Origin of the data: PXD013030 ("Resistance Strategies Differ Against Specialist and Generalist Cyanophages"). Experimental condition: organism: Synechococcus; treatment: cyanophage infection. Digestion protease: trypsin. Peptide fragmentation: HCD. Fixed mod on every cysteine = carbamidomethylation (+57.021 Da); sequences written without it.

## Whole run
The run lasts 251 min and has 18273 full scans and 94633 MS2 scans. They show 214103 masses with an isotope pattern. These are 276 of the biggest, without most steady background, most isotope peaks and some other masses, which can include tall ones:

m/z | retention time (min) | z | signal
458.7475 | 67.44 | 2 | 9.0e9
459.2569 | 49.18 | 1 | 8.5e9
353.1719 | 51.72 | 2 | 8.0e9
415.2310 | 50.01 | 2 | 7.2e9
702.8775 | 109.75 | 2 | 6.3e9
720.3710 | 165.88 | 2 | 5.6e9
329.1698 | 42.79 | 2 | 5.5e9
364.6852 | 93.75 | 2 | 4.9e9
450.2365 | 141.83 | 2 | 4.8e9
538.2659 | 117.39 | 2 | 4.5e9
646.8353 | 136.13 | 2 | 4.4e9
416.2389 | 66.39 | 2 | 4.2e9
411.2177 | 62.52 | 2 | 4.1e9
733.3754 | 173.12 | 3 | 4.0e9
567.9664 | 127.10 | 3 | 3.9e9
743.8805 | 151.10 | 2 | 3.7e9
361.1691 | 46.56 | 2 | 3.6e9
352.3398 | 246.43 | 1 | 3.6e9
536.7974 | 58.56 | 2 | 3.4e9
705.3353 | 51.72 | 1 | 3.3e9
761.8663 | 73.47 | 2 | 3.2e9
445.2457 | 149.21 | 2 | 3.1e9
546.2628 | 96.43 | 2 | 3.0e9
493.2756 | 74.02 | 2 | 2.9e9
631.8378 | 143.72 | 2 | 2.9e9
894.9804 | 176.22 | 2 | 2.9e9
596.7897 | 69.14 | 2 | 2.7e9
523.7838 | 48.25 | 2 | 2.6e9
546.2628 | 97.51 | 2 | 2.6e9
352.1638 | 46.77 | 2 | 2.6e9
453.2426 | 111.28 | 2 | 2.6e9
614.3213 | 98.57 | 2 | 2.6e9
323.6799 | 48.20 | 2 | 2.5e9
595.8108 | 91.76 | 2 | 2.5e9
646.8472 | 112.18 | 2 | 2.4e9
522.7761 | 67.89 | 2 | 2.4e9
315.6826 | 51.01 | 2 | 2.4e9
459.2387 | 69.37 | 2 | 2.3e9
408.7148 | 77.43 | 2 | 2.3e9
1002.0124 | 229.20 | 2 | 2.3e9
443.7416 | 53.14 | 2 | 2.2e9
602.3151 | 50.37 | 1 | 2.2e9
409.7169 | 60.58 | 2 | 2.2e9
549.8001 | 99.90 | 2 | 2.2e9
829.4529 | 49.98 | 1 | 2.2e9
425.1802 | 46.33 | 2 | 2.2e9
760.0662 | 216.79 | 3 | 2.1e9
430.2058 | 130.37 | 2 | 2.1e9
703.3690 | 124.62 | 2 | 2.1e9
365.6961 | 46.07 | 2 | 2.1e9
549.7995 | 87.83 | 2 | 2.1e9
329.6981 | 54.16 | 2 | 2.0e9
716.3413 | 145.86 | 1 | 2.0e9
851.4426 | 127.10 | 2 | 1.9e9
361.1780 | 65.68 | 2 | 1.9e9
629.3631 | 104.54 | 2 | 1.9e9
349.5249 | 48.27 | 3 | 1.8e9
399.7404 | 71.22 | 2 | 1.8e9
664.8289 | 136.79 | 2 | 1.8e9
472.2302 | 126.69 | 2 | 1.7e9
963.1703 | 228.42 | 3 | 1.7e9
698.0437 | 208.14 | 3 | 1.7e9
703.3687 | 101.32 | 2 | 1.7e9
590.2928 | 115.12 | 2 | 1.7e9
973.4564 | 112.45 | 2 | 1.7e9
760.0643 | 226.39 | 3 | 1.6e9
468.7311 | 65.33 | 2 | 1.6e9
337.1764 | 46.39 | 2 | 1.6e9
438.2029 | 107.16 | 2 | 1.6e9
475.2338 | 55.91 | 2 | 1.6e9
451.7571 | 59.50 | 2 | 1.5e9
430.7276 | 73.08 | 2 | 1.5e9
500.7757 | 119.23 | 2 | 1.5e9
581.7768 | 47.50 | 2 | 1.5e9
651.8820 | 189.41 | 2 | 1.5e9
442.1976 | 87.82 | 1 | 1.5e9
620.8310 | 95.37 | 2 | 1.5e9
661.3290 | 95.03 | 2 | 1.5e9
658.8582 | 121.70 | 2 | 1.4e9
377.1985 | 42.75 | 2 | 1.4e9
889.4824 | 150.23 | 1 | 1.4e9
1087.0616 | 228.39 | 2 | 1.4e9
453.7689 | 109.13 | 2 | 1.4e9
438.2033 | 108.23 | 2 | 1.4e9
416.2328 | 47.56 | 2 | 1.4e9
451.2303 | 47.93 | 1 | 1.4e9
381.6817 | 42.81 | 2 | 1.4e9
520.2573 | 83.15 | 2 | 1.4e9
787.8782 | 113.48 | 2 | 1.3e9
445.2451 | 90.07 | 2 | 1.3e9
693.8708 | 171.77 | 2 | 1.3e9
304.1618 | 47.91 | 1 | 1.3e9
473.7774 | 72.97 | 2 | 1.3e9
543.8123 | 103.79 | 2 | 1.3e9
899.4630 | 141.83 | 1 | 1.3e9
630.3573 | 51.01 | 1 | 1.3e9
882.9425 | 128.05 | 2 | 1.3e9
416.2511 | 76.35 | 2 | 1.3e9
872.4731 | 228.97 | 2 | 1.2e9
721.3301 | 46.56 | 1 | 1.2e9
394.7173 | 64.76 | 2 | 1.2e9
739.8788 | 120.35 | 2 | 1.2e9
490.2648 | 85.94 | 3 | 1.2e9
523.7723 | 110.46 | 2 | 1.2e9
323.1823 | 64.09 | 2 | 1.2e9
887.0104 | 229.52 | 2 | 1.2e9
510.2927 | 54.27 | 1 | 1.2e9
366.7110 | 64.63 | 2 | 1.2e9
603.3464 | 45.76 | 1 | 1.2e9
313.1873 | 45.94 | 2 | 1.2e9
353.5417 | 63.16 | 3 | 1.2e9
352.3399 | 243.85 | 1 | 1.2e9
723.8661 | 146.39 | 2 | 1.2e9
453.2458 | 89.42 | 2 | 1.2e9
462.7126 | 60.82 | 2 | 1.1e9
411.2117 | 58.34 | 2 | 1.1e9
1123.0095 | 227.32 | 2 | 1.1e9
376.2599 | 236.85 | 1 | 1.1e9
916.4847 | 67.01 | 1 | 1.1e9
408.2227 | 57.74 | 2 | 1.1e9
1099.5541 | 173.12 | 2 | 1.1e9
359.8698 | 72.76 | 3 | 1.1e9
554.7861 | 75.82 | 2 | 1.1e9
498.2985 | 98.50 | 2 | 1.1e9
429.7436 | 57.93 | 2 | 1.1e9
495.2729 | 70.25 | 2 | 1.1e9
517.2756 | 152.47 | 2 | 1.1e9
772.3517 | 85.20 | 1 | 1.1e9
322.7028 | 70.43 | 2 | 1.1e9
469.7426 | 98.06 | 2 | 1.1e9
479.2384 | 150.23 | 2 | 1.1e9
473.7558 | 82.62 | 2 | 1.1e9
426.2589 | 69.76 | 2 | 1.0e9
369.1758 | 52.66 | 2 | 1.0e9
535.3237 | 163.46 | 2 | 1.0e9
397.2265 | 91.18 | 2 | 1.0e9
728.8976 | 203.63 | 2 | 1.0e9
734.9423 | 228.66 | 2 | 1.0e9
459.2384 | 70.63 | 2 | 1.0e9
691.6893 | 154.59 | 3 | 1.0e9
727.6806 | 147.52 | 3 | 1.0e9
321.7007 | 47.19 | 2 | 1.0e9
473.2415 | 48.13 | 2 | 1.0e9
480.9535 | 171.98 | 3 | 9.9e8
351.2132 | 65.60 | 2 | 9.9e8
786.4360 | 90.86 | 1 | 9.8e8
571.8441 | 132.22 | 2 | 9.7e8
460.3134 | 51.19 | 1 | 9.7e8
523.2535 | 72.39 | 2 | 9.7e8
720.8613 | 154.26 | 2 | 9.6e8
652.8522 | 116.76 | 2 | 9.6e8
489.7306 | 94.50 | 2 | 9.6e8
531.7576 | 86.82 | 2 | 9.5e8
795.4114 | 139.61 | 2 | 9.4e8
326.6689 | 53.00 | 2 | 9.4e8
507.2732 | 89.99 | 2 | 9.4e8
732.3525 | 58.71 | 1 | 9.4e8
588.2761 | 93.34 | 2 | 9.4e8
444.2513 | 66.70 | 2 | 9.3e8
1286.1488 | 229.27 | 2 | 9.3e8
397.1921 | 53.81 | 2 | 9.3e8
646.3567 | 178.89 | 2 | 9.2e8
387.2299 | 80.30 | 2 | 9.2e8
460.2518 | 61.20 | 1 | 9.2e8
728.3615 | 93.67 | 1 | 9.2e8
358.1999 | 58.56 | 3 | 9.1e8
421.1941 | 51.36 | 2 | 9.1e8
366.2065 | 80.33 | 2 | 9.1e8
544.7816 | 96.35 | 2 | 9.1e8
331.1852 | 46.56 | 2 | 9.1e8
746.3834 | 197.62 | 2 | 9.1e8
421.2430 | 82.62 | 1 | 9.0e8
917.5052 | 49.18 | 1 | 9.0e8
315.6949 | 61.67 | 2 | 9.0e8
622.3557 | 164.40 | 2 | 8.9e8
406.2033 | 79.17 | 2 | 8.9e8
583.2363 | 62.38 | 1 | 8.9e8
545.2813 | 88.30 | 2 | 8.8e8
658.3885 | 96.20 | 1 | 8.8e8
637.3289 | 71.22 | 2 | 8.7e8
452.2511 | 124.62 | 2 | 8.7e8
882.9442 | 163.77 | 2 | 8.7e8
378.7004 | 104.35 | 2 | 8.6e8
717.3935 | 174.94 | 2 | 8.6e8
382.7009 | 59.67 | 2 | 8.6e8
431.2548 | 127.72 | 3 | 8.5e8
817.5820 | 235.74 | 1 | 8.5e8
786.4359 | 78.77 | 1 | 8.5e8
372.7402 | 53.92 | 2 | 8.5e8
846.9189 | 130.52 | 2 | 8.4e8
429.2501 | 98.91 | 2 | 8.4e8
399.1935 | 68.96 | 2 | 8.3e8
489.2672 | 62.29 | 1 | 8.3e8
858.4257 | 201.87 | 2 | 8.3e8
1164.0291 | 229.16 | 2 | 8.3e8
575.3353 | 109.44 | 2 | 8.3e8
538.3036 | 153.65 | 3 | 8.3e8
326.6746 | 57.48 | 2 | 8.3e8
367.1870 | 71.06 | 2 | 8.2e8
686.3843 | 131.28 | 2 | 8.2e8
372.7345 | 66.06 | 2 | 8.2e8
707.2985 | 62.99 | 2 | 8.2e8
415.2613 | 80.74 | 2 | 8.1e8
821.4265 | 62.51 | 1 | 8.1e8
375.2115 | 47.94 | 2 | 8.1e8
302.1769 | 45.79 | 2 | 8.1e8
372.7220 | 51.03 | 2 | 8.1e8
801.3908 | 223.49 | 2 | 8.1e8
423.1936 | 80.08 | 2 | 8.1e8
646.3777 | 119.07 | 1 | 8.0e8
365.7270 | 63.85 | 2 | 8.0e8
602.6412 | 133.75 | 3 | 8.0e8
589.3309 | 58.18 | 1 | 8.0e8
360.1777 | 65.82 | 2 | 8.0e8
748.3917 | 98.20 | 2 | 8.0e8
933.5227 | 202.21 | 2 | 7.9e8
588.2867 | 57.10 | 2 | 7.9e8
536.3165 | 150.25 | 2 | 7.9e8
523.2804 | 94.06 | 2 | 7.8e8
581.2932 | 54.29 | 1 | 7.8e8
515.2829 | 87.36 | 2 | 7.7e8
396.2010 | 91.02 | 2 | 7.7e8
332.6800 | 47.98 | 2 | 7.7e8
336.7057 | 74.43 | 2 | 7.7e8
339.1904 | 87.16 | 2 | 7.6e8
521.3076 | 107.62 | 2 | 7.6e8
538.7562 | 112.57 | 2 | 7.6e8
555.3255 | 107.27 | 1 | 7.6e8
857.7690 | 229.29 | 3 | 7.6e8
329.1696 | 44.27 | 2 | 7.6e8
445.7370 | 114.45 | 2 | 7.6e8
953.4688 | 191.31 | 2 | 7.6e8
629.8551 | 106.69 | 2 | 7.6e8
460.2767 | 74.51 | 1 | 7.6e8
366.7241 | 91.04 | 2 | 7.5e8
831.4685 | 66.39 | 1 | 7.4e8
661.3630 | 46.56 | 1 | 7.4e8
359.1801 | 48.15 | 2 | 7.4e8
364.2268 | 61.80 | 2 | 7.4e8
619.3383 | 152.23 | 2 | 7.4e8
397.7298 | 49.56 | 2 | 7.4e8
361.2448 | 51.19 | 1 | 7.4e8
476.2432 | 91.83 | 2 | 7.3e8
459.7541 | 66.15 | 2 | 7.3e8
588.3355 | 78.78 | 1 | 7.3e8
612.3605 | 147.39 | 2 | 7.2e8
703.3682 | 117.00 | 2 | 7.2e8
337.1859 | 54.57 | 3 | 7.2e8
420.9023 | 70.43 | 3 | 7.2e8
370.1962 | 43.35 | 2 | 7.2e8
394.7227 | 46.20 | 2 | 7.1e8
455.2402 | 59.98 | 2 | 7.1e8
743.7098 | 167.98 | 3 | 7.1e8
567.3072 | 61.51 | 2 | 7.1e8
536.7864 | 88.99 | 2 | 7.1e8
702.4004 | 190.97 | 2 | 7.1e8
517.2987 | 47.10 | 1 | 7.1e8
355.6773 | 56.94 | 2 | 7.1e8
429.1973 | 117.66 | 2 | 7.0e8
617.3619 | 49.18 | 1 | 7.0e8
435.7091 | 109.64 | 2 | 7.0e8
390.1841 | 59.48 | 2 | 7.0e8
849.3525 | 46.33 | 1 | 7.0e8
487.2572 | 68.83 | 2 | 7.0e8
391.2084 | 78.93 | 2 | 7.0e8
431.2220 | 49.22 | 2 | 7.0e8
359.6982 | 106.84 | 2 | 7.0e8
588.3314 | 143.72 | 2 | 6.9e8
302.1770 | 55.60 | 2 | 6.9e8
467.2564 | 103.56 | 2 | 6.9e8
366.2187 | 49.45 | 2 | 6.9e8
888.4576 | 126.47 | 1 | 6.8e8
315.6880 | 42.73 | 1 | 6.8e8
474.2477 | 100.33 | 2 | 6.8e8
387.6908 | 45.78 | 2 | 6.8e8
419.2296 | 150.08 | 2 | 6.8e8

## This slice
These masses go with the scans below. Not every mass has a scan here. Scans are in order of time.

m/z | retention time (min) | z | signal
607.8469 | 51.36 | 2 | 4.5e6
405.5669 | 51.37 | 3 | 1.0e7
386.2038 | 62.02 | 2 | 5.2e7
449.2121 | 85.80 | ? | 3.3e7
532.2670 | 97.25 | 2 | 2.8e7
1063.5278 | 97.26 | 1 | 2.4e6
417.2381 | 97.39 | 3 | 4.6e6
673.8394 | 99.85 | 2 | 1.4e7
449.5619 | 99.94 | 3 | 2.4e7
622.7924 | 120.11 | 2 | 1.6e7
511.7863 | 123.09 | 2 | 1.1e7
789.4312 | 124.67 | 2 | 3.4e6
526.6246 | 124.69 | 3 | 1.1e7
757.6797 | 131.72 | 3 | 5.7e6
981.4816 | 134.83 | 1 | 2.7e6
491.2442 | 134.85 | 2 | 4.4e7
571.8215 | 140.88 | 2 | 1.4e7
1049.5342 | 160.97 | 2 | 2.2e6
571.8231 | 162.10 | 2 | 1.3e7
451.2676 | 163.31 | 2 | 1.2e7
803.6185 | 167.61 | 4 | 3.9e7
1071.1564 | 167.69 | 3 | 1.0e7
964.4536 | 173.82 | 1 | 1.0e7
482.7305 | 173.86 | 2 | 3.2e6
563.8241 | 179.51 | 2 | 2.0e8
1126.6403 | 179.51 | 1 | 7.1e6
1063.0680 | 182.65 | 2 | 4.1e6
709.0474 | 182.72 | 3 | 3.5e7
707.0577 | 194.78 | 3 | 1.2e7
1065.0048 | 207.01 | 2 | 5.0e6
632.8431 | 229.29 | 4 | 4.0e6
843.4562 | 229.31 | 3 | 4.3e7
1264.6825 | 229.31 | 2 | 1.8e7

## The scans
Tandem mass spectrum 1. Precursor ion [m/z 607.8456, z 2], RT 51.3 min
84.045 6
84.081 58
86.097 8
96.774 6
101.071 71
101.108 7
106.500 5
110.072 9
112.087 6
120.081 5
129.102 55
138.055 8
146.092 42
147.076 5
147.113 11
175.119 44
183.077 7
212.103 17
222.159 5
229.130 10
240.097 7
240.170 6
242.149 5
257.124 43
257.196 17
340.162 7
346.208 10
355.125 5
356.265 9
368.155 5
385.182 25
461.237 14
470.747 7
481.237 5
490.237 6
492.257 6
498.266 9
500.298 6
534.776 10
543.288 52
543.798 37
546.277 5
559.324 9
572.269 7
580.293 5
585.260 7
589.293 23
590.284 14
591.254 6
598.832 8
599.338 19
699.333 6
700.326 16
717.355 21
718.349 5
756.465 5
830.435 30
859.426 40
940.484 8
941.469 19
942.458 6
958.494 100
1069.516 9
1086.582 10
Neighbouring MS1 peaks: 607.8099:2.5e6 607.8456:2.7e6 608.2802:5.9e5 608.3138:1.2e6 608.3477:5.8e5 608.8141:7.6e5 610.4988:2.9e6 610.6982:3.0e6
Ion assignments: 175.119 [y1] | 559.324 [y5] | 859.426 [y8] | 958.494 [y9] | 1086.582 [y10] | 543.798 [y10 2+] | 257.196 [b2] | 356.265 [b3] | 940.484 [y9-H2O] | 941.469 [y9-NH3] | 470.747 [y9-H2O 2+] | 240.170 [b2-NH3] | 101.108 [a1] | 599.338 [p-NH3 2+] | 84.045 [immonium E-H2O] | 84.081 [immonium K-NH3] | 86.097 [immonium L/I] | 112.087 [immonium R-NH3]
Likeliest peptide: KKVGNEALAER (prob. 0.99)

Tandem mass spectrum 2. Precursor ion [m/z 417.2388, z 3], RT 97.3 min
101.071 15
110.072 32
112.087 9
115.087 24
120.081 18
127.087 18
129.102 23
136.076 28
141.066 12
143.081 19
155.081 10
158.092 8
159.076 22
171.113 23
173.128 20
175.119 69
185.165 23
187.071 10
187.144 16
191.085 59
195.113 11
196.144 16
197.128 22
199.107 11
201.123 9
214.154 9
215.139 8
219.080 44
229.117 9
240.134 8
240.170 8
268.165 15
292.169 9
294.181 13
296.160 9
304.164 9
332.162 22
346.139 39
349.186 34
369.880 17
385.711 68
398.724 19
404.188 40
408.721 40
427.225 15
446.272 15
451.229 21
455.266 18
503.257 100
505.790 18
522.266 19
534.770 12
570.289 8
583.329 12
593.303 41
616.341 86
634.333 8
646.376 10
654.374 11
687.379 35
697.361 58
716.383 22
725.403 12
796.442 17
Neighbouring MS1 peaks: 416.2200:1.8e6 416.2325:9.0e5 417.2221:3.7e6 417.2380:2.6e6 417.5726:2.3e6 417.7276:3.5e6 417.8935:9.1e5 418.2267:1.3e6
Ion assignments: 175.119 [y1] | 446.272 [y4] | 583.329 [y5] | 292.169 [y5 2+] | 654.374 [y6] | 725.403 [y7] | 796.442 [y8] | 398.724 [y8 2+] | 455.266 [y9 2+] | 505.790 [y10 2+] | 369.880 [y11 3+] | 143.081 [b2] | 240.134 [b3] | 158.092 [y1-NH3] | 115.087 [a2] | 110.072 [immonium H] | 112.087 [immonium R-NH3]
Likeliest peptide: AAPTLAAAHAISR (prob. 0.99)

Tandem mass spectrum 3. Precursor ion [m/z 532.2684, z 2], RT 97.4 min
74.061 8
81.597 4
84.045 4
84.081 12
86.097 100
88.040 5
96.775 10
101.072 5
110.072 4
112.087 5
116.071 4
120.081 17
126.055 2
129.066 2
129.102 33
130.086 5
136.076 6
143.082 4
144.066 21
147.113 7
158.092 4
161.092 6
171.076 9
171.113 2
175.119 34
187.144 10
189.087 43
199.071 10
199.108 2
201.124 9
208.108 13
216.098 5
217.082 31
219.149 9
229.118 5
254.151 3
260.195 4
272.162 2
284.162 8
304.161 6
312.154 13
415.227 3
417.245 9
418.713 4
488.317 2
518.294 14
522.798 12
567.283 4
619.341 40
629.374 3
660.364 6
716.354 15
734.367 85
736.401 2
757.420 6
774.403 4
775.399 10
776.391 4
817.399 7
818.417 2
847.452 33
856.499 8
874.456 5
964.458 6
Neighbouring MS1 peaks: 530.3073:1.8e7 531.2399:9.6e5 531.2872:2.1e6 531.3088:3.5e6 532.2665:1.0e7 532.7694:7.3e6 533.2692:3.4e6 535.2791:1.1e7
Ion assignments: 175.119 [y1] | 304.161 [y2] | 417.245 [y3] | 518.294 [y4] | 619.341 [y5] | 734.367 [y6] | 847.452 [y7] | 217.082 [b2] | 158.092 [y1-NH3] | 716.354 [y6-H2O] | 415.227 [y7-H2O 2+] | 199.071 [b2-H2O] | 312.154 [b3-H2O] | 88.040 [a1] | 189.087 [a2] | 201.124 [int ID-CO] | 229.118 [int ID] | 74.061 [immonium T] | 84.045 [immonium E-H2O] | 86.097 [immonium L/I] | 112.087 [immonium R-NH3]
Likeliest peptide: DTIDTTLER (prob. 0.99)

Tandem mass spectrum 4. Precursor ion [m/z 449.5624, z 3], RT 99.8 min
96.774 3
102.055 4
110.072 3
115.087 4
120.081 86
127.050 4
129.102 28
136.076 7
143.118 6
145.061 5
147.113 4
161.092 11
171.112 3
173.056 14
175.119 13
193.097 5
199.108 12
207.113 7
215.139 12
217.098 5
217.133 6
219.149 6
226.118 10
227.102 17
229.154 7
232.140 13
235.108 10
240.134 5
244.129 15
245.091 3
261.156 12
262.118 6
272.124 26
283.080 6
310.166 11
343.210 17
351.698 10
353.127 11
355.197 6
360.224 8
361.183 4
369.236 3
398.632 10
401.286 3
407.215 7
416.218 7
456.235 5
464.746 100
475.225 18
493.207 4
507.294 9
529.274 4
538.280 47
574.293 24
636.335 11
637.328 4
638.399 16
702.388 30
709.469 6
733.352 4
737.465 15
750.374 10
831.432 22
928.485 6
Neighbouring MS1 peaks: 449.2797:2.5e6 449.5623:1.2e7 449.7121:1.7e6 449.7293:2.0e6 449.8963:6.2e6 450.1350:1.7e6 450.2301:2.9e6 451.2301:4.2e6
Ion assignments: 175.119 [y1] | 232.140 [y2] | 361.183 [y3] | 475.225 [y4] | 574.293 [y5] | 702.388 [y6] | 351.698 [y6 2+] | 831.432 [y7] | 416.218 [y7 2+] | 928.485 [y8] | 464.746 [y8 2+] | 538.280 [y9 2+] | 173.056 [b2] | 272.124 [b3] | 407.215 [y7-H2O 2+] | 456.235 [y8-NH3 2+] | 529.274 [y9-H2O 2+] | 145.061 [a2] | 244.129 [a3] | 199.108 [int PE-CO] | 227.102 [int PE] | 355.197 [int PEK] | 102.055 [immonium E] | 120.081 [immonium F]
Likeliest peptide: DGVFPEKVNEGR (prob. 0.99)

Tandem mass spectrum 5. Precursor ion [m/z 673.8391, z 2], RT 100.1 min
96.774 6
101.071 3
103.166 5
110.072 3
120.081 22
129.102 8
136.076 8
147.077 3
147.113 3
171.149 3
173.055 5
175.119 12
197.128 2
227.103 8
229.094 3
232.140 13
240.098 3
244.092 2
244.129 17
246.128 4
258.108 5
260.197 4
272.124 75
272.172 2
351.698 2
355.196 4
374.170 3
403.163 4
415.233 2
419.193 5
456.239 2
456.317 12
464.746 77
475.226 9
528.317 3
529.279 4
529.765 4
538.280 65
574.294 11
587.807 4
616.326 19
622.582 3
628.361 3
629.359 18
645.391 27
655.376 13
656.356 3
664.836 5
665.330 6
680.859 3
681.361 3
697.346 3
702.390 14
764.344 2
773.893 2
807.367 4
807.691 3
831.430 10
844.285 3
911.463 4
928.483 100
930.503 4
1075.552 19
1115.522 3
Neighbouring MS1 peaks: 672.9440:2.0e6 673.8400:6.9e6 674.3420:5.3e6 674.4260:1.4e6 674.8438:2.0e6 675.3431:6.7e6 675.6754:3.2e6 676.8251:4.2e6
The same neutral mass as scan 4, at another charge and at about the same time. Recurring here: that scan's y4, y5, y6, y6 2+, y7, y8, y8 2+ and y9 2+.
Ion assignments: 175.119 [y1] | 232.140 [y2] | 475.226 [y4] | 574.294 [y5] | 702.390 [y6] | 351.698 [y6 2+] | 831.430 [y7] | 928.483 [y8] | 464.746 [y8 2+] | 1075.552 [y9] | 538.280 [y9 2+] | 616.326 [y11 2+] | 173.055 [b2] | 272.124 [b3] | 419.193 [b4] | 911.463 [y8-NH3] | 529.279 [y9-H2O 2+] | 529.765 [y9-NH3 2+] | 244.129 [a3] | 664.836 [p-H2O 2+] | 665.330 [p-NH3 2+] | 227.103 [int PE] | 244.092 [int NE] | 355.196 [int PEK] | 374.170 [int FPE] | 697.346 [int PEKVNE] | 120.081 [immonium F]
Likeliest peptide: DGVFPEKVNEGR (prob. 0.99)

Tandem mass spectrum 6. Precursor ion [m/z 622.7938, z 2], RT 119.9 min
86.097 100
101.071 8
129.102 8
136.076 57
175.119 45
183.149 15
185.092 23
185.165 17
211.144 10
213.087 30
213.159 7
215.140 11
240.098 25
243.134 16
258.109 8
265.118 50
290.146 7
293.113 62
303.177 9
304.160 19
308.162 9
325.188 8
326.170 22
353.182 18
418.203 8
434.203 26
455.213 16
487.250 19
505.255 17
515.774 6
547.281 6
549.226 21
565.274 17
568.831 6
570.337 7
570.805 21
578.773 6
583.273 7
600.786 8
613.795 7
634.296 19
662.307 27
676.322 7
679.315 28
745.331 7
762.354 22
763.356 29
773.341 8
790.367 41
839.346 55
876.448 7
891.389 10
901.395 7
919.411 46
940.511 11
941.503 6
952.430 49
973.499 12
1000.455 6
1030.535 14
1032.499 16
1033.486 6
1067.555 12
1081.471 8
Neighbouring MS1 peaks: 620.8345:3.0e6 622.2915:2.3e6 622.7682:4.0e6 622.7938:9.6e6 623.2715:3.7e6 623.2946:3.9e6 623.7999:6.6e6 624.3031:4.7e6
Ion assignments: nothing assigned
Likeliest peptide: no confident match

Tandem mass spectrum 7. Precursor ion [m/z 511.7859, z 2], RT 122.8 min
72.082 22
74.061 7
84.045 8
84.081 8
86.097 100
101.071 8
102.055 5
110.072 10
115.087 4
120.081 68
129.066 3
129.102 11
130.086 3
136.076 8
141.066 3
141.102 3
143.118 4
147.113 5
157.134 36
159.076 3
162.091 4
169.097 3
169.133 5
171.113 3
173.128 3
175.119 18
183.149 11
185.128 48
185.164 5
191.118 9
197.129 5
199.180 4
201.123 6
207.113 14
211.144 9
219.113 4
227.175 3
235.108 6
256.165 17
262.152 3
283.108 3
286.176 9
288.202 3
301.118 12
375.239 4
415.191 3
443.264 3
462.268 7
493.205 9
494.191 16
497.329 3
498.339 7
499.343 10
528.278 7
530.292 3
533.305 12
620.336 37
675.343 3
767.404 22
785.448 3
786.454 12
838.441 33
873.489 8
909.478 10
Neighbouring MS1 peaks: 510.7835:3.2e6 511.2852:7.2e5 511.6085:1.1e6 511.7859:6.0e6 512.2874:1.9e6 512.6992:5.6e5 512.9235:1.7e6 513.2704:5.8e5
Ion assignments: 175.119 [y1] | 262.152 [y2] | 375.239 [y3] | 462.268 [y4] | 533.305 [y5] | 620.336 [y6] | 767.404 [y7] | 838.441 [y8] | 909.478 [y9] | 185.128 [b2] | 256.165 [b3] | 157.134 [a2] | 141.066 [int SA-H2O] | 159.076 [int SA] | 173.128 [int SI-CO] | 191.118 [int AF-CO] | 201.123 [int SI] | 207.113 [int FS-CO] | 219.113 [int AF] | 235.108 [int FS] | 86.097 [immonium L/I] | 120.081 [immonium F]
Likeliest peptide: LAAFSASISR (prob. 0.99)

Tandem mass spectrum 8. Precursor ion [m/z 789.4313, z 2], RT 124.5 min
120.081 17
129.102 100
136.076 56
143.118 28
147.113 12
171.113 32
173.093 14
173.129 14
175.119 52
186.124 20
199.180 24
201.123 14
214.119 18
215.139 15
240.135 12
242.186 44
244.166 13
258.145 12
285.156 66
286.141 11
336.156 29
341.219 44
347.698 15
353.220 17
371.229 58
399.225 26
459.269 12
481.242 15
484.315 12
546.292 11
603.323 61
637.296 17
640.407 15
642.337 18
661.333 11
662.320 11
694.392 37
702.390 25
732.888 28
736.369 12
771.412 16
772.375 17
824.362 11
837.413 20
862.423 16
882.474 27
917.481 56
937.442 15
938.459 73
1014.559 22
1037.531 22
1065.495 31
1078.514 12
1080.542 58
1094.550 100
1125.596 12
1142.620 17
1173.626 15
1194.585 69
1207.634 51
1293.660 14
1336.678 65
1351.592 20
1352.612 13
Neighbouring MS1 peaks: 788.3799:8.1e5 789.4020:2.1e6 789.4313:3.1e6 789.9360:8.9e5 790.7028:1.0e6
Ion assignments: 175.119 [y1] | 637.296 [y5] | 736.369 [y6] | 837.413 [y7] | 938.459 [y8] | 1037.531 [y9] | 1094.550 [y10] | 1207.634 [y11] | 1336.678 [y12] | 732.888 [y13 2+] | 242.186 [b2] | 371.229 [b3] | 484.315 [b4] | 640.407 [b6] | 353.220 [b3-H2O] | 240.135 [int GVT-H2O] | 258.145 [int GVT] | 399.225 [int EIGV]
Likeliest peptide: LKEIGVTTVMTTER (prob. 0.99)

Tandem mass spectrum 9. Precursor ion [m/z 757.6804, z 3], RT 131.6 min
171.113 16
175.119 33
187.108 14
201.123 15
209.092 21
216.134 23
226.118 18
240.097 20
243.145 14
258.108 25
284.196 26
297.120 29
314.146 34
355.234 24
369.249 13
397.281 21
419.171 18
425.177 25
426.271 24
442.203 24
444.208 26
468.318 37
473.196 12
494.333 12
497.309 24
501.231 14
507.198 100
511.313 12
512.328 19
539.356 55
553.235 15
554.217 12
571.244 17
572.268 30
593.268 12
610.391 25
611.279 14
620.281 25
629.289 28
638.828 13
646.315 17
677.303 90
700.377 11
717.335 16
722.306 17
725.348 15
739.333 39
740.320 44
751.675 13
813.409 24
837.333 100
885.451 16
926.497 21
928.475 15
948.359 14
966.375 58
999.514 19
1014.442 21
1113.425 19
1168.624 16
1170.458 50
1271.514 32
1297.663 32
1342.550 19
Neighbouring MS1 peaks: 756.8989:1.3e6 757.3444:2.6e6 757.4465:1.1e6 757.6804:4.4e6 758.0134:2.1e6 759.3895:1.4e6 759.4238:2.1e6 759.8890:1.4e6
Ion assignments: 175.119 [y1] | 507.198 [y4] | 620.281 [y5] | 677.303 [y6] | 837.333 [y7] | 419.171 [y7 2+] | 966.375 [y8] | 1170.458 [y10] | 1271.514 [y11] | 1342.550 [y12] | 1014.442 [y18 2+] | 243.145 [b2] | 473.196 [b4] | 572.268 [b5] | 928.475 [b8] | 999.514 [b9] | 948.359 [y8-H2O] | 226.118 [b2-NH3] | 751.675 [p-NH3 3+] | 171.113 [int VA]
Likeliest peptide: NKDDVKEVATGFECGIGCDR with an M+1 precursor (prob. 0.99)

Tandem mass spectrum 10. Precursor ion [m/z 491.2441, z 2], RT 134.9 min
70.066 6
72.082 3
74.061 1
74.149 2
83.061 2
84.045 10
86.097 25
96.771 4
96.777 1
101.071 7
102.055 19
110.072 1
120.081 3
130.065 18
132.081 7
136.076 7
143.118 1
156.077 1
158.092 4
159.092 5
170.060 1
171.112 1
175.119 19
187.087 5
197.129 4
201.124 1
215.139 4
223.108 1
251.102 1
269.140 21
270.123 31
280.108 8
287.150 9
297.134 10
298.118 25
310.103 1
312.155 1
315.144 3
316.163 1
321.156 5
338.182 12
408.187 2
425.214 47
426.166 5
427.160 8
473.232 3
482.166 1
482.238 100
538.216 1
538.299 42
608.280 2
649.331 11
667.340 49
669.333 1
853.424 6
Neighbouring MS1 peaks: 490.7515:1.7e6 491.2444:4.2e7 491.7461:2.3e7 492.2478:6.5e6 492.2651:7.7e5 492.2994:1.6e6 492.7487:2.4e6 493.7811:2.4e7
Ion assignments: 175.119 [y1] | 338.182 [y2] | 425.214 [y3] | 538.299 [y4] | 667.340 [y5] | 853.424 [y6] | 315.144 [b2] | 158.092 [y1-NH3] | 321.156 [y2-NH3] | 408.187 [y3-NH3] | 649.331 [y5-H2O] | 297.134 [b2-H2O] | 298.118 [b2-NH3] | 427.160 [b3-NH3] | 101.071 [a1] | 287.150 [a2] | 482.238 [p-H2O 2+] | 201.124 [int LS] | 223.108 [int SY-CO] | 251.102 [int SY] | 84.045 [immonium E-H2O] | 86.097 [immonium L/I] | 102.055 [immonium E] | 136.076 [immonium Y] | 159.092 [immonium W]
Likeliest peptide: QWELSYR (prob. 0.99)

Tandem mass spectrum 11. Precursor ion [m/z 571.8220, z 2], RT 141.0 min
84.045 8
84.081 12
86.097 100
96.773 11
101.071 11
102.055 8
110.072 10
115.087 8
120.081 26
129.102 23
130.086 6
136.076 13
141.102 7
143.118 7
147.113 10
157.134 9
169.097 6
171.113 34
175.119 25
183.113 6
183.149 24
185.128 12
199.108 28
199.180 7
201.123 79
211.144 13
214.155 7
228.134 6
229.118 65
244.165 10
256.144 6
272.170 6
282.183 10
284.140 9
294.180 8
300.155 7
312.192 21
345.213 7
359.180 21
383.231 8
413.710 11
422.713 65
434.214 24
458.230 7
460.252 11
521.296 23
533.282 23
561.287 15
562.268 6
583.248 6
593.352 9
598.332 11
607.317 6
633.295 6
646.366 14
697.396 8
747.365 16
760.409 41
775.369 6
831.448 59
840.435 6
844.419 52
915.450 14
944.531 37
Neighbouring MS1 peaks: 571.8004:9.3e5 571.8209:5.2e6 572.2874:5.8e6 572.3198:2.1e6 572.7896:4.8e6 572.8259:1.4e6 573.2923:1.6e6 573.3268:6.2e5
Ion assignments: 175.119 [y1] | 434.214 [y3] | 533.282 [y4] | 646.366 [y5] | 760.409 [y6] | 831.448 [y7] | 944.531 [y8] | 521.296 [y9 2+] | 199.108 [b2] | 312.192 [b3] | 383.231 [b4] | 359.180 [y2-H2O] | 294.180 [b3-H2O] | 171.113 [a2] | 282.183 [int PLA] | 86.097 [immonium L/I]
Likeliest peptide: TPLANLVGW(+15.99)R (prob. 0.75) or anything else (prob. 0.25)

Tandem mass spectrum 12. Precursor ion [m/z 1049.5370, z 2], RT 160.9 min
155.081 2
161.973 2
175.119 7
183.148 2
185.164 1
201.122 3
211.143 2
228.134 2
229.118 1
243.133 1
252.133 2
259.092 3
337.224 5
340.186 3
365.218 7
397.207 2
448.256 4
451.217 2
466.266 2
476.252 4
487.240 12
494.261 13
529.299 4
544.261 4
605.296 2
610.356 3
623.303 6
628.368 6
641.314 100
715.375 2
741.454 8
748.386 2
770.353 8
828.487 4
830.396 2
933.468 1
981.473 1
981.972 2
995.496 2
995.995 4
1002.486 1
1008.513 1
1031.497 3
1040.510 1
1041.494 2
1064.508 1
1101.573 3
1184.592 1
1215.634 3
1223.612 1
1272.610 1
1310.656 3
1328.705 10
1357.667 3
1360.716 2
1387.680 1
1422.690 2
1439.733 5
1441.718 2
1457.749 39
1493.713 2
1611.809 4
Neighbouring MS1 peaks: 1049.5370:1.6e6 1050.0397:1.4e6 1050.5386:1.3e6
Ion assignments: 487.240 [y4] | 544.261 [y5] | 641.314 [y6] | 770.353 [y7] | 529.299 [b5] | 628.368 [b6] | 741.454 [b7] | 828.487 [b8] | 1101.573 [b11] | 1215.634 [b12] | 1328.705 [b13] | 1457.749 [b14] | 1611.809 [b16] | 259.092 [y2-H2O] | 623.303 [y6-H2O] | 610.356 [b6-H2O] | 1439.733 [b14-H2O] | 1040.510 [p-H2O 2+] | 155.081 [int PG] | 183.148 [int PL-CO] | 201.122 [int LS] | 211.143 [int PL] | 228.134 [int NI] | 243.133 [int IE] | 252.133 [int PGP] | 340.186 [int IEP] | 365.218 [int PGPL] | 397.207 [int IEPG] | 494.261 [int PGPLE]
Likeliest peptide: AKDTIVLSSGENIEPGPLEE (prob. 0.99)

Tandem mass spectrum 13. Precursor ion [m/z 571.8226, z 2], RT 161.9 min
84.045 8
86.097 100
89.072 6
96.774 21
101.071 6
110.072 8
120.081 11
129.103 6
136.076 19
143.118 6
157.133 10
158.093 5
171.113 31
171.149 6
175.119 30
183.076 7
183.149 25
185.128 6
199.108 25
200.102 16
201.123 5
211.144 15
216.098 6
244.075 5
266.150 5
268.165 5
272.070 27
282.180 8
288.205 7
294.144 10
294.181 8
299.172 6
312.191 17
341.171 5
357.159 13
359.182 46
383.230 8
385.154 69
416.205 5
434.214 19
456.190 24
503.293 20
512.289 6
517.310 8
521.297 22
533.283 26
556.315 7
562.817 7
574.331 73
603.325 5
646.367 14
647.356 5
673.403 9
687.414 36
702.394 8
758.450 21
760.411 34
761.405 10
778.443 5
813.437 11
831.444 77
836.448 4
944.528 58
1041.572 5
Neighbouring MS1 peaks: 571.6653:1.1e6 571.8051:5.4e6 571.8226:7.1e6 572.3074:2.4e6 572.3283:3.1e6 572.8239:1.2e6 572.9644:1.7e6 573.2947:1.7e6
Ion assignments: 175.119 [y1] | 434.214 [y3] | 533.283 [y4] | 646.367 [y5] | 760.411 [y6] | 831.444 [y7] | 944.528 [y8] | 521.297 [y9 2+] | 199.108 [b2] | 312.191 [b3] | 383.230 [b4] | 158.093 [y1-NH3] | 359.182 [y2-H2O] | 416.205 [y3-H2O] | 294.181 [b3-H2O] | 171.113 [a2] | 562.817 [p-H2O 2+] | 157.133 [int LA-CO] | 183.149 [int PL-CO] | 185.128 [int LA] | 211.144 [int PL] | 282.180 [int PLA] | 299.172 [int LAN] | 86.097 [immonium L/I]
Likeliest peptide: TPLANLVGW(+15.99)R (prob. 0.75) or anything else (prob. 0.25)

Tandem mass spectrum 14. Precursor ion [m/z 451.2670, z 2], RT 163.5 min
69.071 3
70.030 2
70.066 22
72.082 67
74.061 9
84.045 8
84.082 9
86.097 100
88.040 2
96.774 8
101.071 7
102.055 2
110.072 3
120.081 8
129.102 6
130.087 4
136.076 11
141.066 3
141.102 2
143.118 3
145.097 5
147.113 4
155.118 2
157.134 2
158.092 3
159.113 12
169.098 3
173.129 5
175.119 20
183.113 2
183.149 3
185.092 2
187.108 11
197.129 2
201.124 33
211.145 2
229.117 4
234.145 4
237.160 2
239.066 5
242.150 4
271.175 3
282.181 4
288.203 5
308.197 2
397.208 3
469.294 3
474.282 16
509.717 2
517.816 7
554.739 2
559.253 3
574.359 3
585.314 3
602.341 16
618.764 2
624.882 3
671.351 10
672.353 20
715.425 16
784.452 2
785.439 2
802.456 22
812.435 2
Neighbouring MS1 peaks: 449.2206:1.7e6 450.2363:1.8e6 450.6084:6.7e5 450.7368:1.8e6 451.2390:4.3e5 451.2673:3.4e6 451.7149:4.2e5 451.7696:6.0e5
Ion assignments: 175.119 [y1] | 288.203 [y2] | 474.282 [y3] | 602.341 [y4] | 715.425 [y5] | 802.456 [y6] | 187.108 [b2] | 158.092 [y1-NH3] | 271.175 [y2-NH3] | 585.314 [y4-NH3] | 784.452 [y6-H2O] | 169.098 [b2-H2O] | 282.181 [b3-H2O] | 159.113 [a2] | 173.129 [int SL-CO] | 183.113 [int SL-H2O] | 201.124 [int SL] | 242.150 [int LQ] | 72.082 [immonium V] | 84.045 [immonium Q-NH3] | 86.097 [immonium L/I] | 101.071 [immonium Q]
Likeliest peptide: VSLQWLR (prob. 0.99)

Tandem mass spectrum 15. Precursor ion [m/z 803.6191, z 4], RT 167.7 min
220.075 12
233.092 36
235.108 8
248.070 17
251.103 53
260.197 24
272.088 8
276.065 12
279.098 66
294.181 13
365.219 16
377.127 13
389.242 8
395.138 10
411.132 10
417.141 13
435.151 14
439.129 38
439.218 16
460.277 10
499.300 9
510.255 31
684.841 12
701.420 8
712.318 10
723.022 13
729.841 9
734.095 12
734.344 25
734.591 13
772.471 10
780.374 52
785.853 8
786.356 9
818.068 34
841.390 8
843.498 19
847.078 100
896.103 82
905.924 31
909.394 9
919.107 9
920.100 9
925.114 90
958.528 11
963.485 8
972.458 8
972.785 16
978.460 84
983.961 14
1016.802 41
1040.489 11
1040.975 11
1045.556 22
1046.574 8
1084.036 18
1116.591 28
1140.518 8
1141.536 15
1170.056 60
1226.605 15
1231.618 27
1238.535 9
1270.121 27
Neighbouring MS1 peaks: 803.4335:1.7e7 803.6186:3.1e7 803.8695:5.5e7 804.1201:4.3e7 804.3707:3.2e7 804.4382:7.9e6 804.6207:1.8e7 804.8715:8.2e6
Ion assignments: 260.197 [y2] | 389.242 [y3] | 460.277 [y4] | 701.420 [y6] | 843.498 [y8] | 958.528 [y9] | 1045.556 [y10] | 1116.591 [y11] | 1231.618 [y12] | 684.841 [y13 2+] | 905.924 [y17 2+] | 1084.036 [y20 2+] | 723.022 [y20 3+] | 1141.536 [y21 2+] | 1170.056 [y22 2+] | 780.374 [y22 3+] | 1226.605 [y23 2+] | 818.068 [y23 3+] | 1270.121 [y24 2+] | 847.078 [y24 3+] | 896.103 [y25 3+] | 925.114 [y26 3+] | 978.460 [y27 3+] | 734.095 [y27 4+] | 1016.802 [y28 3+] | 279.098 [b2] | 439.129 [b3] | 251.103 [a2] | 411.132 [a3] | 220.075 [int CS-CO] | 235.108 [int SF] | 248.070 [int CS] | 276.065 [int DC] | 377.127 [int CSF-H2O] | 395.138 [int CSF] | 734.344 [y27 4+ isotope] | 734.591 [y27 4+ 2nd isotope]
Likeliest peptide: YDCSFSLGDSLRPGCQHDASDAAQLAELK (prob. 0.99)

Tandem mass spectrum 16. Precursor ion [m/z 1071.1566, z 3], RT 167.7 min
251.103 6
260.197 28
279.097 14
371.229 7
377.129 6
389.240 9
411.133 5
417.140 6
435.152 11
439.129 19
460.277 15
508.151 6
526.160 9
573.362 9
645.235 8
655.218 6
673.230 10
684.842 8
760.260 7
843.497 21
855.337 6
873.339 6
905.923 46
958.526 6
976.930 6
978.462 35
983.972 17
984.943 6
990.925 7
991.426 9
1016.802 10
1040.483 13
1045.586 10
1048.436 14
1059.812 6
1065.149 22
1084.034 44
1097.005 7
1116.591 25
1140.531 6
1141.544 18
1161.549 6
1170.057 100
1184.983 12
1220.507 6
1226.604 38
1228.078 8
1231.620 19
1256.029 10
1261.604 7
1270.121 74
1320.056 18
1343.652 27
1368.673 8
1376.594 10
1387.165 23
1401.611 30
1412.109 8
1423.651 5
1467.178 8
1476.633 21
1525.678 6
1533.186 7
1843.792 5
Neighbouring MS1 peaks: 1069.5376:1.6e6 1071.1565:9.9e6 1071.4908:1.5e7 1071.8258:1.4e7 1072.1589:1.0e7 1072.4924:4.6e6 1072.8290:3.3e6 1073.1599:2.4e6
Same neutral mass as scan 15, in a different charge state and at about the same time. The peaks in common include scan 15's y17 2+, y20 2+, y21 2+, y22 2+, y23 2+, y24 2+, y27 3+ and y28 3+.
Ion assignments: 260.197 [y2] | 389.240 [y3] | 460.277 [y4] | 573.362 [y5] | 843.497 [y8] | 958.526 [y9] | 1116.591 [y11] | 1231.620 [y12] | 1368.673 [y13] | 684.842 [y13 2+] | 905.923 [y17 2+] | 983.972 [y18 2+] | 1084.034 [y20 2+] | 1141.544 [y21 2+] | 1170.057 [y22 2+] | 1226.604 [y23 2+] | 1270.121 [y24 2+] | 1343.652 [y25 2+] | 1387.165 [y26 2+] | 1467.178 [y27 2+] | 978.462 [y27 3+] | 1016.802 [y28 3+] | 279.097 [b2] | 439.129 [b3] | 526.160 [b4] | 673.230 [b5] | 760.260 [b6] | 873.339 [b7] | 1401.611 [b12] | 1843.792 [b16] | 990.925 [b17 2+] | 1048.436 [b18 2+] | 1184.983 [b21 2+] | 1220.507 [b22 2+] | 1256.029 [b23 2+] | 1320.056 [b24 2+] | 1376.594 [b25 2+] | 1412.109 [b26 2+] | 1476.633 [b27 2+] | 1533.186 [b28 2+] | 371.229 [y3-H2O] | 1161.549 [y22-NH3 2+] | 1261.604 [y24-NH3 2+] | 508.151 [b4-H2O] | 655.218 [b5-H2O] | 855.337 [b7-H2O] | 251.103 [a2] | 411.133 [a3] | 645.235 [a5] | 1065.149 [p-H2O 3+] | 991.426 [b17 2+ isotope]
Likeliest peptide: YDCSFSLGDSLRPGCQHDASDAAQLAELK (prob. 0.99)

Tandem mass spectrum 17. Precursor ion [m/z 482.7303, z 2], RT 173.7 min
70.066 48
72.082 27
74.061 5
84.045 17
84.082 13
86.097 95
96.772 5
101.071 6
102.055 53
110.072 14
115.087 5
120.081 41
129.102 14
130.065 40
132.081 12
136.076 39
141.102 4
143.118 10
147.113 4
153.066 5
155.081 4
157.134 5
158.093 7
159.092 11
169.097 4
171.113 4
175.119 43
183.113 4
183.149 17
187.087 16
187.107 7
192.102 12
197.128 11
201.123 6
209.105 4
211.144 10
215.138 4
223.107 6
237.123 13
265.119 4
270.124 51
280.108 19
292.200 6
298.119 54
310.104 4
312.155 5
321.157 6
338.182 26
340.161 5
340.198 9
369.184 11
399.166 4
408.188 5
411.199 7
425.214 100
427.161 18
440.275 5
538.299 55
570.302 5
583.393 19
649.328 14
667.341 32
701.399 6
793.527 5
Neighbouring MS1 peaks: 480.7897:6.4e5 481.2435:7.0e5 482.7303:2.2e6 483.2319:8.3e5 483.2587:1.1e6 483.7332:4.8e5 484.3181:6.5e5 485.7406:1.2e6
Relative to scan 10, the neutral mass is about 17.03 Da lighter. Shared peaks include scan 10's y1, y2, y3, y4 and y5. Moved by the same mass: scan 10's b2 to 298.119.
Ion assignments: 175.119 [y1] | 338.182 [y2] | 425.214 [y3] | 538.299 [y4] | 667.341 [y5] | 298.119 [b2] | 427.161 [b3] | 158.093 [y1-NH3] | 321.157 [y2-NH3] | 408.188 [y3-NH3] | 649.328 [y5-H2O] | 280.108 [b2-H2O] | 84.045 [a1] | 270.124 [a2] | 399.166 [a3] | 183.113 [int LS-H2O] | 201.123 [int LS] | 86.097 [immonium L/I] | 101.071 [immonium Q] | 102.055 [immonium E] | 136.076 [immonium Y] | 159.092 [immonium W]
Likeliest peptide: (-17.03)-QWELSYR (prob. 0.99)

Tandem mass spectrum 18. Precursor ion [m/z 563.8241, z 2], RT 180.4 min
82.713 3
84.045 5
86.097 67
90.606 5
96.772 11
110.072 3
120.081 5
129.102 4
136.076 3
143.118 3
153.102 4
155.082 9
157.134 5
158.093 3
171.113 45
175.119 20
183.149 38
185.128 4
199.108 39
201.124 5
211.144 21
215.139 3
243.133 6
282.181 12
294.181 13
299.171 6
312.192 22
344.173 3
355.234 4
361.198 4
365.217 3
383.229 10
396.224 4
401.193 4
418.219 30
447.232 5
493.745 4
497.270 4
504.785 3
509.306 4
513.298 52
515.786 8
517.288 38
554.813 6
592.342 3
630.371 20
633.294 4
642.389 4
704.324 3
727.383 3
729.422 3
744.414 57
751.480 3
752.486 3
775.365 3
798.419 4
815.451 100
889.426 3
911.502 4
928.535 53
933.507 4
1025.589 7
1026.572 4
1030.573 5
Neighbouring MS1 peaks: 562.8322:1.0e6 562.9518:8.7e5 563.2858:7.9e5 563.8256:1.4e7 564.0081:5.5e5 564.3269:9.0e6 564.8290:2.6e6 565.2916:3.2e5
Ion assignments: 175.119 [y1] | 361.198 [y2] | 418.219 [y3] | 517.288 [y4] | 630.371 [y5] | 744.414 [y6] | 815.451 [y7] | 928.535 [y8] | 1025.589 [y9] | 513.298 [y9 2+] | 199.108 [b2] | 312.192 [b3] | 383.229 [b4] | 497.270 [b5] | 158.093 [y1-NH3] | 344.173 [y2-NH3] | 401.193 [y3-NH3] | 727.383 [y6-NH3] | 798.419 [y7-NH3] | 911.502 [y8-NH3] | 504.785 [y9-NH3 2+] | 294.181 [b3-H2O] | 365.217 [b4-H2O] | 592.342 [b6-H2O] | 171.113 [a2] | 355.234 [a4] | 554.813 [p-H2O 2+] | 157.134 [int LA-CO] | 183.149 [int PL-CO] | 185.128 [int LA] | 211.144 [int PL] | 282.181 [int PLA] | 299.171 [int LAN] | 396.224 [int PLAN] | 509.306 [int PLANL] | 86.097 [immonium L/I]
Likeliest peptide: TPLANLVGWR (prob. 0.99)

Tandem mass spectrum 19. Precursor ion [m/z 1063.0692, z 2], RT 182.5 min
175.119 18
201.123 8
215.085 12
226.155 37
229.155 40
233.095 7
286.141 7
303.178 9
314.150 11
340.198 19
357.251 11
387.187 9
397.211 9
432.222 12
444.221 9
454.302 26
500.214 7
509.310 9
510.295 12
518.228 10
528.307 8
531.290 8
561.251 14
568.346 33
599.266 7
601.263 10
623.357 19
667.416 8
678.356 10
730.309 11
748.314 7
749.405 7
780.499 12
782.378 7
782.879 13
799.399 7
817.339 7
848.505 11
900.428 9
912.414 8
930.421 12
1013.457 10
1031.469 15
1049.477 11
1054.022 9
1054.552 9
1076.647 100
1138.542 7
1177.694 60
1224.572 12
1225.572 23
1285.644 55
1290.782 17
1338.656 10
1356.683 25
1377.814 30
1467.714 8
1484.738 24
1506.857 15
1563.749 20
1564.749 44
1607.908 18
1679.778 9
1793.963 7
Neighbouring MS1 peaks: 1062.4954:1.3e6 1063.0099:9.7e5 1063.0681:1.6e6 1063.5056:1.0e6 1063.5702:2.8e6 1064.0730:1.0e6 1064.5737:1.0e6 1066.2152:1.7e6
Ion assignments: 229.155 [y2] | 357.251 [y3] | 454.302 [y4] | 568.346 [y5] | 667.416 [y6] | 780.499 [y7] | 1076.647 [y10] | 1177.694 [y11] | 1290.782 [y12] | 1377.814 [y13] | 1506.857 [y14] | 1607.908 [y15] | 1793.963 [y17] | 233.095 [b2] | 518.228 [b5] | 748.314 [b7] | 1049.477 [b10] | 215.085 [b2-H2O] | 314.150 [b3-H2O] | 500.214 [b5-H2O] | 601.263 [b6-H2O] | 730.309 [b7-H2O] | 817.339 [b8-H2O] | 930.421 [b9-H2O] | 1031.469 [b10-H2O] | 1054.552 [p-NH3 2+] | 201.123 [int TV] | 226.155 [int PK] | 286.141 [int VGE] | 340.198 [int NPK] | 387.187 [int TVGE] | 509.310 [int PAQLV]
Likeliest peptide: MTVGETESLTPAQLVNPKPL (prob. 0.99)

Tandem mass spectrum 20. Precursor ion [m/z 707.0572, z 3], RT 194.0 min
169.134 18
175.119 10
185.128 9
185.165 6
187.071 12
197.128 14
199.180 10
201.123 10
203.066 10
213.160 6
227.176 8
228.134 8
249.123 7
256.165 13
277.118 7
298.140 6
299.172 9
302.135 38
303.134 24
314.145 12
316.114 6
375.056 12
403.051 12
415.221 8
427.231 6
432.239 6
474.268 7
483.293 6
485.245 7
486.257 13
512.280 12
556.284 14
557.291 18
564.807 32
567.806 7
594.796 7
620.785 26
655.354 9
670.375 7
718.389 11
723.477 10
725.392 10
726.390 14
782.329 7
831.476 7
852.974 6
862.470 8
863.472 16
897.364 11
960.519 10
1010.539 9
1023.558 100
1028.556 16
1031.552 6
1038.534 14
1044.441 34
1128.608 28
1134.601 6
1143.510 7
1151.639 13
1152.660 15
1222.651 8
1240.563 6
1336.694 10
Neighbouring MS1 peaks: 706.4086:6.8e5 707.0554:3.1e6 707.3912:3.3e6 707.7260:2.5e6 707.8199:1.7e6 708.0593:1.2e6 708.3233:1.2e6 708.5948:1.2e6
Ion assignments: 485.245 [y5] | 556.284 [y6] | 655.354 [y7] | 726.390 [y8] | 1023.558 [y11] | 512.280 [y11 2+] | 1222.651 [y13] | 1336.694 [y14] | 725.392 [y15 2+] | 852.974 [y18 2+] | 203.066 [b2] | 302.135 [b3] | 415.221 [b4] | 486.257 [b5] | 557.291 [b6] | 670.375 [b7] | 1134.601 [y12-NH3] | 567.806 [y12-NH3 2+] | 228.134 [int VAG] | 256.165 [int LAA] | 299.172 [int INA] | 314.145 [int NAQ] | 427.231 [int INAQ]
Likeliest peptide: SDVLAALINAQPSIAVAGSHGK (prob. 0.99)

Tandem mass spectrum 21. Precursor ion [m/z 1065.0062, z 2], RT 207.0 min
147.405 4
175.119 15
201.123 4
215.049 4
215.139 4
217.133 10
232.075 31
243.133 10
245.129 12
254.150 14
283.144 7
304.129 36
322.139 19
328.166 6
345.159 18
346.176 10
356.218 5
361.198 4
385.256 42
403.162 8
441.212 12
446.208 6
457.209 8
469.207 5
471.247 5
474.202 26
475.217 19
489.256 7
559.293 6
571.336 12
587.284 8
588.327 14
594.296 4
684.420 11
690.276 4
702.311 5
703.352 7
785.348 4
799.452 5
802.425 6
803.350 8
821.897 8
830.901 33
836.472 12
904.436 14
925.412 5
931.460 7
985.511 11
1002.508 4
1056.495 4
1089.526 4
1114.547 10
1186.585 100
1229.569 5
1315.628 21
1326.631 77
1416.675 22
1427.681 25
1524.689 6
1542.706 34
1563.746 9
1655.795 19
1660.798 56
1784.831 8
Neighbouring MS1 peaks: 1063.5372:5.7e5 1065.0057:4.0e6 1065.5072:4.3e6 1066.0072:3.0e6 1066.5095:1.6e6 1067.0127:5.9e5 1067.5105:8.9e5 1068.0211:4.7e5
Ion assignments: 175.119 [y1] | 361.198 [y2] | 489.256 [y3] | 588.327 [y4] | 703.352 [y5] | 802.425 [y6] | 931.460 [y7] | 1002.508 [y8] | 1089.526 [y9] | 1186.585 [y10] | 1315.628 [y11] | 1416.675 [y12] | 1563.746 [y13] | 1660.798 [y14] | 830.901 [y14 2+] | 904.436 [y15 2+] | 322.139 [b3] | 469.207 [b4] | 471.247 [y3-H2O] | 821.897 [y14-H2O 2+] | 304.129 [b3-H2O] | 925.412 [b8-H2O] | 441.212 [a4] | 1056.495 [p-NH3 2+] | 217.133 [int FP-CO] | 245.129 [int FP] | 328.166 [int PFT-H2O] | 346.176 [int PFT] | 475.217 [int PFTE]
Likeliest peptide: ASYFPFTEPSAEVDVQWR (prob. 0.99)

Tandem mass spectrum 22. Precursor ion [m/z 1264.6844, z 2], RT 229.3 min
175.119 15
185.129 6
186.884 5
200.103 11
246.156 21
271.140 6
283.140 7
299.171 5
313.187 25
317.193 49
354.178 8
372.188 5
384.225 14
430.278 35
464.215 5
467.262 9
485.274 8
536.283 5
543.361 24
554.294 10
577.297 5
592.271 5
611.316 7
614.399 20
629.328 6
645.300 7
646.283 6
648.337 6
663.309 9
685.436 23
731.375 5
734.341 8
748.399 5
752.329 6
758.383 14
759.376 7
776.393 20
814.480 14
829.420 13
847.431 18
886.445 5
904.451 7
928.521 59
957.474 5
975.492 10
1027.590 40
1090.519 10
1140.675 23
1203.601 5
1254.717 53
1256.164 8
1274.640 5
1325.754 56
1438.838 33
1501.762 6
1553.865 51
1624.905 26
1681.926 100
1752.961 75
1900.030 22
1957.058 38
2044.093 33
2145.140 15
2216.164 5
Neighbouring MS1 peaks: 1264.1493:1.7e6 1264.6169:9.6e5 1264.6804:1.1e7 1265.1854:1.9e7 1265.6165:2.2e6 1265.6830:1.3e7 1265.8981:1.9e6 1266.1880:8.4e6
Ion assignments: 175.119 [y1] | 246.156 [y2] | 317.193 [y3] | 430.278 [y4] | 543.361 [y5] | 614.399 [y6] | 685.436 [y7] | 814.480 [y8] | 928.521 [y9] | 1027.590 [y10] | 1140.675 [y11] | 1254.717 [y12] | 1325.754 [y13] | 1438.838 [y14] | 1553.865 [y15] | 1624.905 [y16] | 1681.926 [y17] | 1752.961 [y18] | 1900.030 [y19] | 1957.058 [y20] | 2044.093 [y21] | 2145.140 [y22] | 2216.164 [y23] | 185.129 [b2] | 313.187 [b3] | 384.225 [b4] | 485.274 [b5] | 629.328 [b7] | 776.393 [b8] | 847.431 [b9] | 904.451 [b10] | 975.492 [b11] | 1090.519 [b12] | 1203.601 [b13] | 1274.640 [b14] | 1501.762 [b16] | 467.262 [b5-H2O] | 554.294 [b6-H2O] | 611.316 [b7-H2O] | 758.383 [b8-H2O] | 829.420 [b9-H2O] | 886.445 [b10-H2O] | 957.474 [b11-H2O] | 748.399 [a8] | 1256.164 [p-NH3 2+] | 200.103 [int AQ] | 271.140 [int AQA] | 299.171 [int LAN] | 372.188 [int AQAT]
Likeliest peptide: IAQATSGFAGADLANLVNEAALLAAR (prob. 0.99)

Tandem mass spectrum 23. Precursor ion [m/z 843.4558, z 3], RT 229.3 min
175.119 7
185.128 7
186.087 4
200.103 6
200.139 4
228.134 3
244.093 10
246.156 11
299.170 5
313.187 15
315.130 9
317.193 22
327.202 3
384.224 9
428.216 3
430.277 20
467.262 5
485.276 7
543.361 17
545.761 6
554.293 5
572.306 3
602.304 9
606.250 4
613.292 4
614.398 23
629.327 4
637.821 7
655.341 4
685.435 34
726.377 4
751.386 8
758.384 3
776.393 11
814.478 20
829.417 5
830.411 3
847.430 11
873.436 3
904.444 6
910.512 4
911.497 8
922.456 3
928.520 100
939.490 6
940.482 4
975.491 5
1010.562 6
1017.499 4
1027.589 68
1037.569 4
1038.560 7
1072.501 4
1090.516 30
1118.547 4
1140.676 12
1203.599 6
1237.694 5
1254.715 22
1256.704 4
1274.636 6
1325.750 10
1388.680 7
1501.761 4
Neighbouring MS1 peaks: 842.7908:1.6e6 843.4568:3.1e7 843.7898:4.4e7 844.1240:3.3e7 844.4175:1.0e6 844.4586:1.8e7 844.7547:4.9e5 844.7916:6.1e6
The same neutral mass as scan 22, in a different charge state and at about the same time. The peaks in common include that scan's y6, y7, y8, y9, y10, y11, y12 and y13.
Ion assignments: 175.119 [y1] | 246.156 [y2] | 317.193 [y3] | 430.277 [y4] | 543.361 [y5] | 614.398 [y6] | 685.435 [y7] | 814.478 [y8] | 928.520 [y9] | 1027.589 [y10] | 1140.676 [y11] | 1254.715 [y12] | 1325.750 [y13] | 185.128 [b2] | 313.187 [b3] | 384.224 [b4] | 485.276 [b5] | 572.306 [b6] | 629.327 [b7] | 776.393 [b8] | 847.430 [b9] | 904.444 [b10] | 975.491 [b11] | 1090.516 [b12] | 1203.599 [b13] | 1274.636 [b14] | 1388.680 [b15] | 1501.761 [b16] | 910.512 [y9-H2O] | 911.497 [y9-NH3] | 1010.562 [y10-NH3] | 1237.694 [y12-NH3] | 467.262 [b5-H2O] | 554.293 [b6-H2O] | 758.384 [b8-H2O] | 829.417 [b9-H2O] | 830.411 [b9-NH3] | 1072.501 [b12-H2O] | 186.087 [int AN] | 200.103 [int AQ] | 200.139 [int NL-CO] | 228.134 [int NL] | 244.093 [int NE] | 299.170 [int LAN] | 315.130 [int NEA] | 327.202 [int NLV]
Likeliest peptide: IAQATSGFAGADLANLVNEAALLAAR (prob. 0.99)

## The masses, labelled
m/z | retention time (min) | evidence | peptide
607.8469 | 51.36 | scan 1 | KKVGNEALAER
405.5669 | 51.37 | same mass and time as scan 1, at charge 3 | KKVGNEALAER
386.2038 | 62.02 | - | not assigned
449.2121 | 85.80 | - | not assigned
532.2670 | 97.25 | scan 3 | DTIDTTLER
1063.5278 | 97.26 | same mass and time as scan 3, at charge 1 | DTIDTTLER
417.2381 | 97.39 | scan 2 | AAPTLAAAHAISR
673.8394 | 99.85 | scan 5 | DGVFPEKVNEGR
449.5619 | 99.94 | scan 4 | DGVFPEKVNEGR
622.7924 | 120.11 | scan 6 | not assigned
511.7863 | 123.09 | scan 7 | LAAFSASISR
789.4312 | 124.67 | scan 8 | LKEIGVTTVMTTER
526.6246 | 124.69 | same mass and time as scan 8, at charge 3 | LKEIGVTTVMTTER
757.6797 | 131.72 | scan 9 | NKDDVKEVATGFECGIGCDR with an M+1 precursor
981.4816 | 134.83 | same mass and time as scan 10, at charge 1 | QWELSYR
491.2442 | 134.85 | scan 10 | QWELSYR
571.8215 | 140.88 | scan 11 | TPLANLVGW(+15.99)R (uncertain)
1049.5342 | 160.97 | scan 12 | AKDTIVLSSGENIEPGPLEE
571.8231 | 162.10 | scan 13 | TPLANLVGW(+15.99)R (uncertain)
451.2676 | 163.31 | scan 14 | VSLQWLR
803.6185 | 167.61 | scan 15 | YDCSFSLGDSLRPGCQHDASDAAQLAELK
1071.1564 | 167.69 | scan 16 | YDCSFSLGDSLRPGCQHDASDAAQLAELK
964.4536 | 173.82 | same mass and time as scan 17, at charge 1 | (-17.03)-QWELSYR
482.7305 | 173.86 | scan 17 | (-17.03)-QWELSYR
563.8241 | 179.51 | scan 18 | TPLANLVGWR
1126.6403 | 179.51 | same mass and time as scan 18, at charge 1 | TPLANLVGWR
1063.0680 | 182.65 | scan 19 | MTVGETESLTPAQLVNPKPL
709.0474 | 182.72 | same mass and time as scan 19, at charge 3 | MTVGETESLTPAQLVNPKPL
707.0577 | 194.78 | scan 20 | SDVLAALINAQPSIAVAGSHGK
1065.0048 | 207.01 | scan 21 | ASYFPFTEPSAEVDVQWR
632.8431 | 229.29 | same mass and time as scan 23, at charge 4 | IAQATSGFAGADLANLVNEAALLAAR
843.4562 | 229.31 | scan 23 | IAQATSGFAGADLANLVNEAALLAAR
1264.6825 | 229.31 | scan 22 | IAQATSGFAGADLANLVNEAALLAAR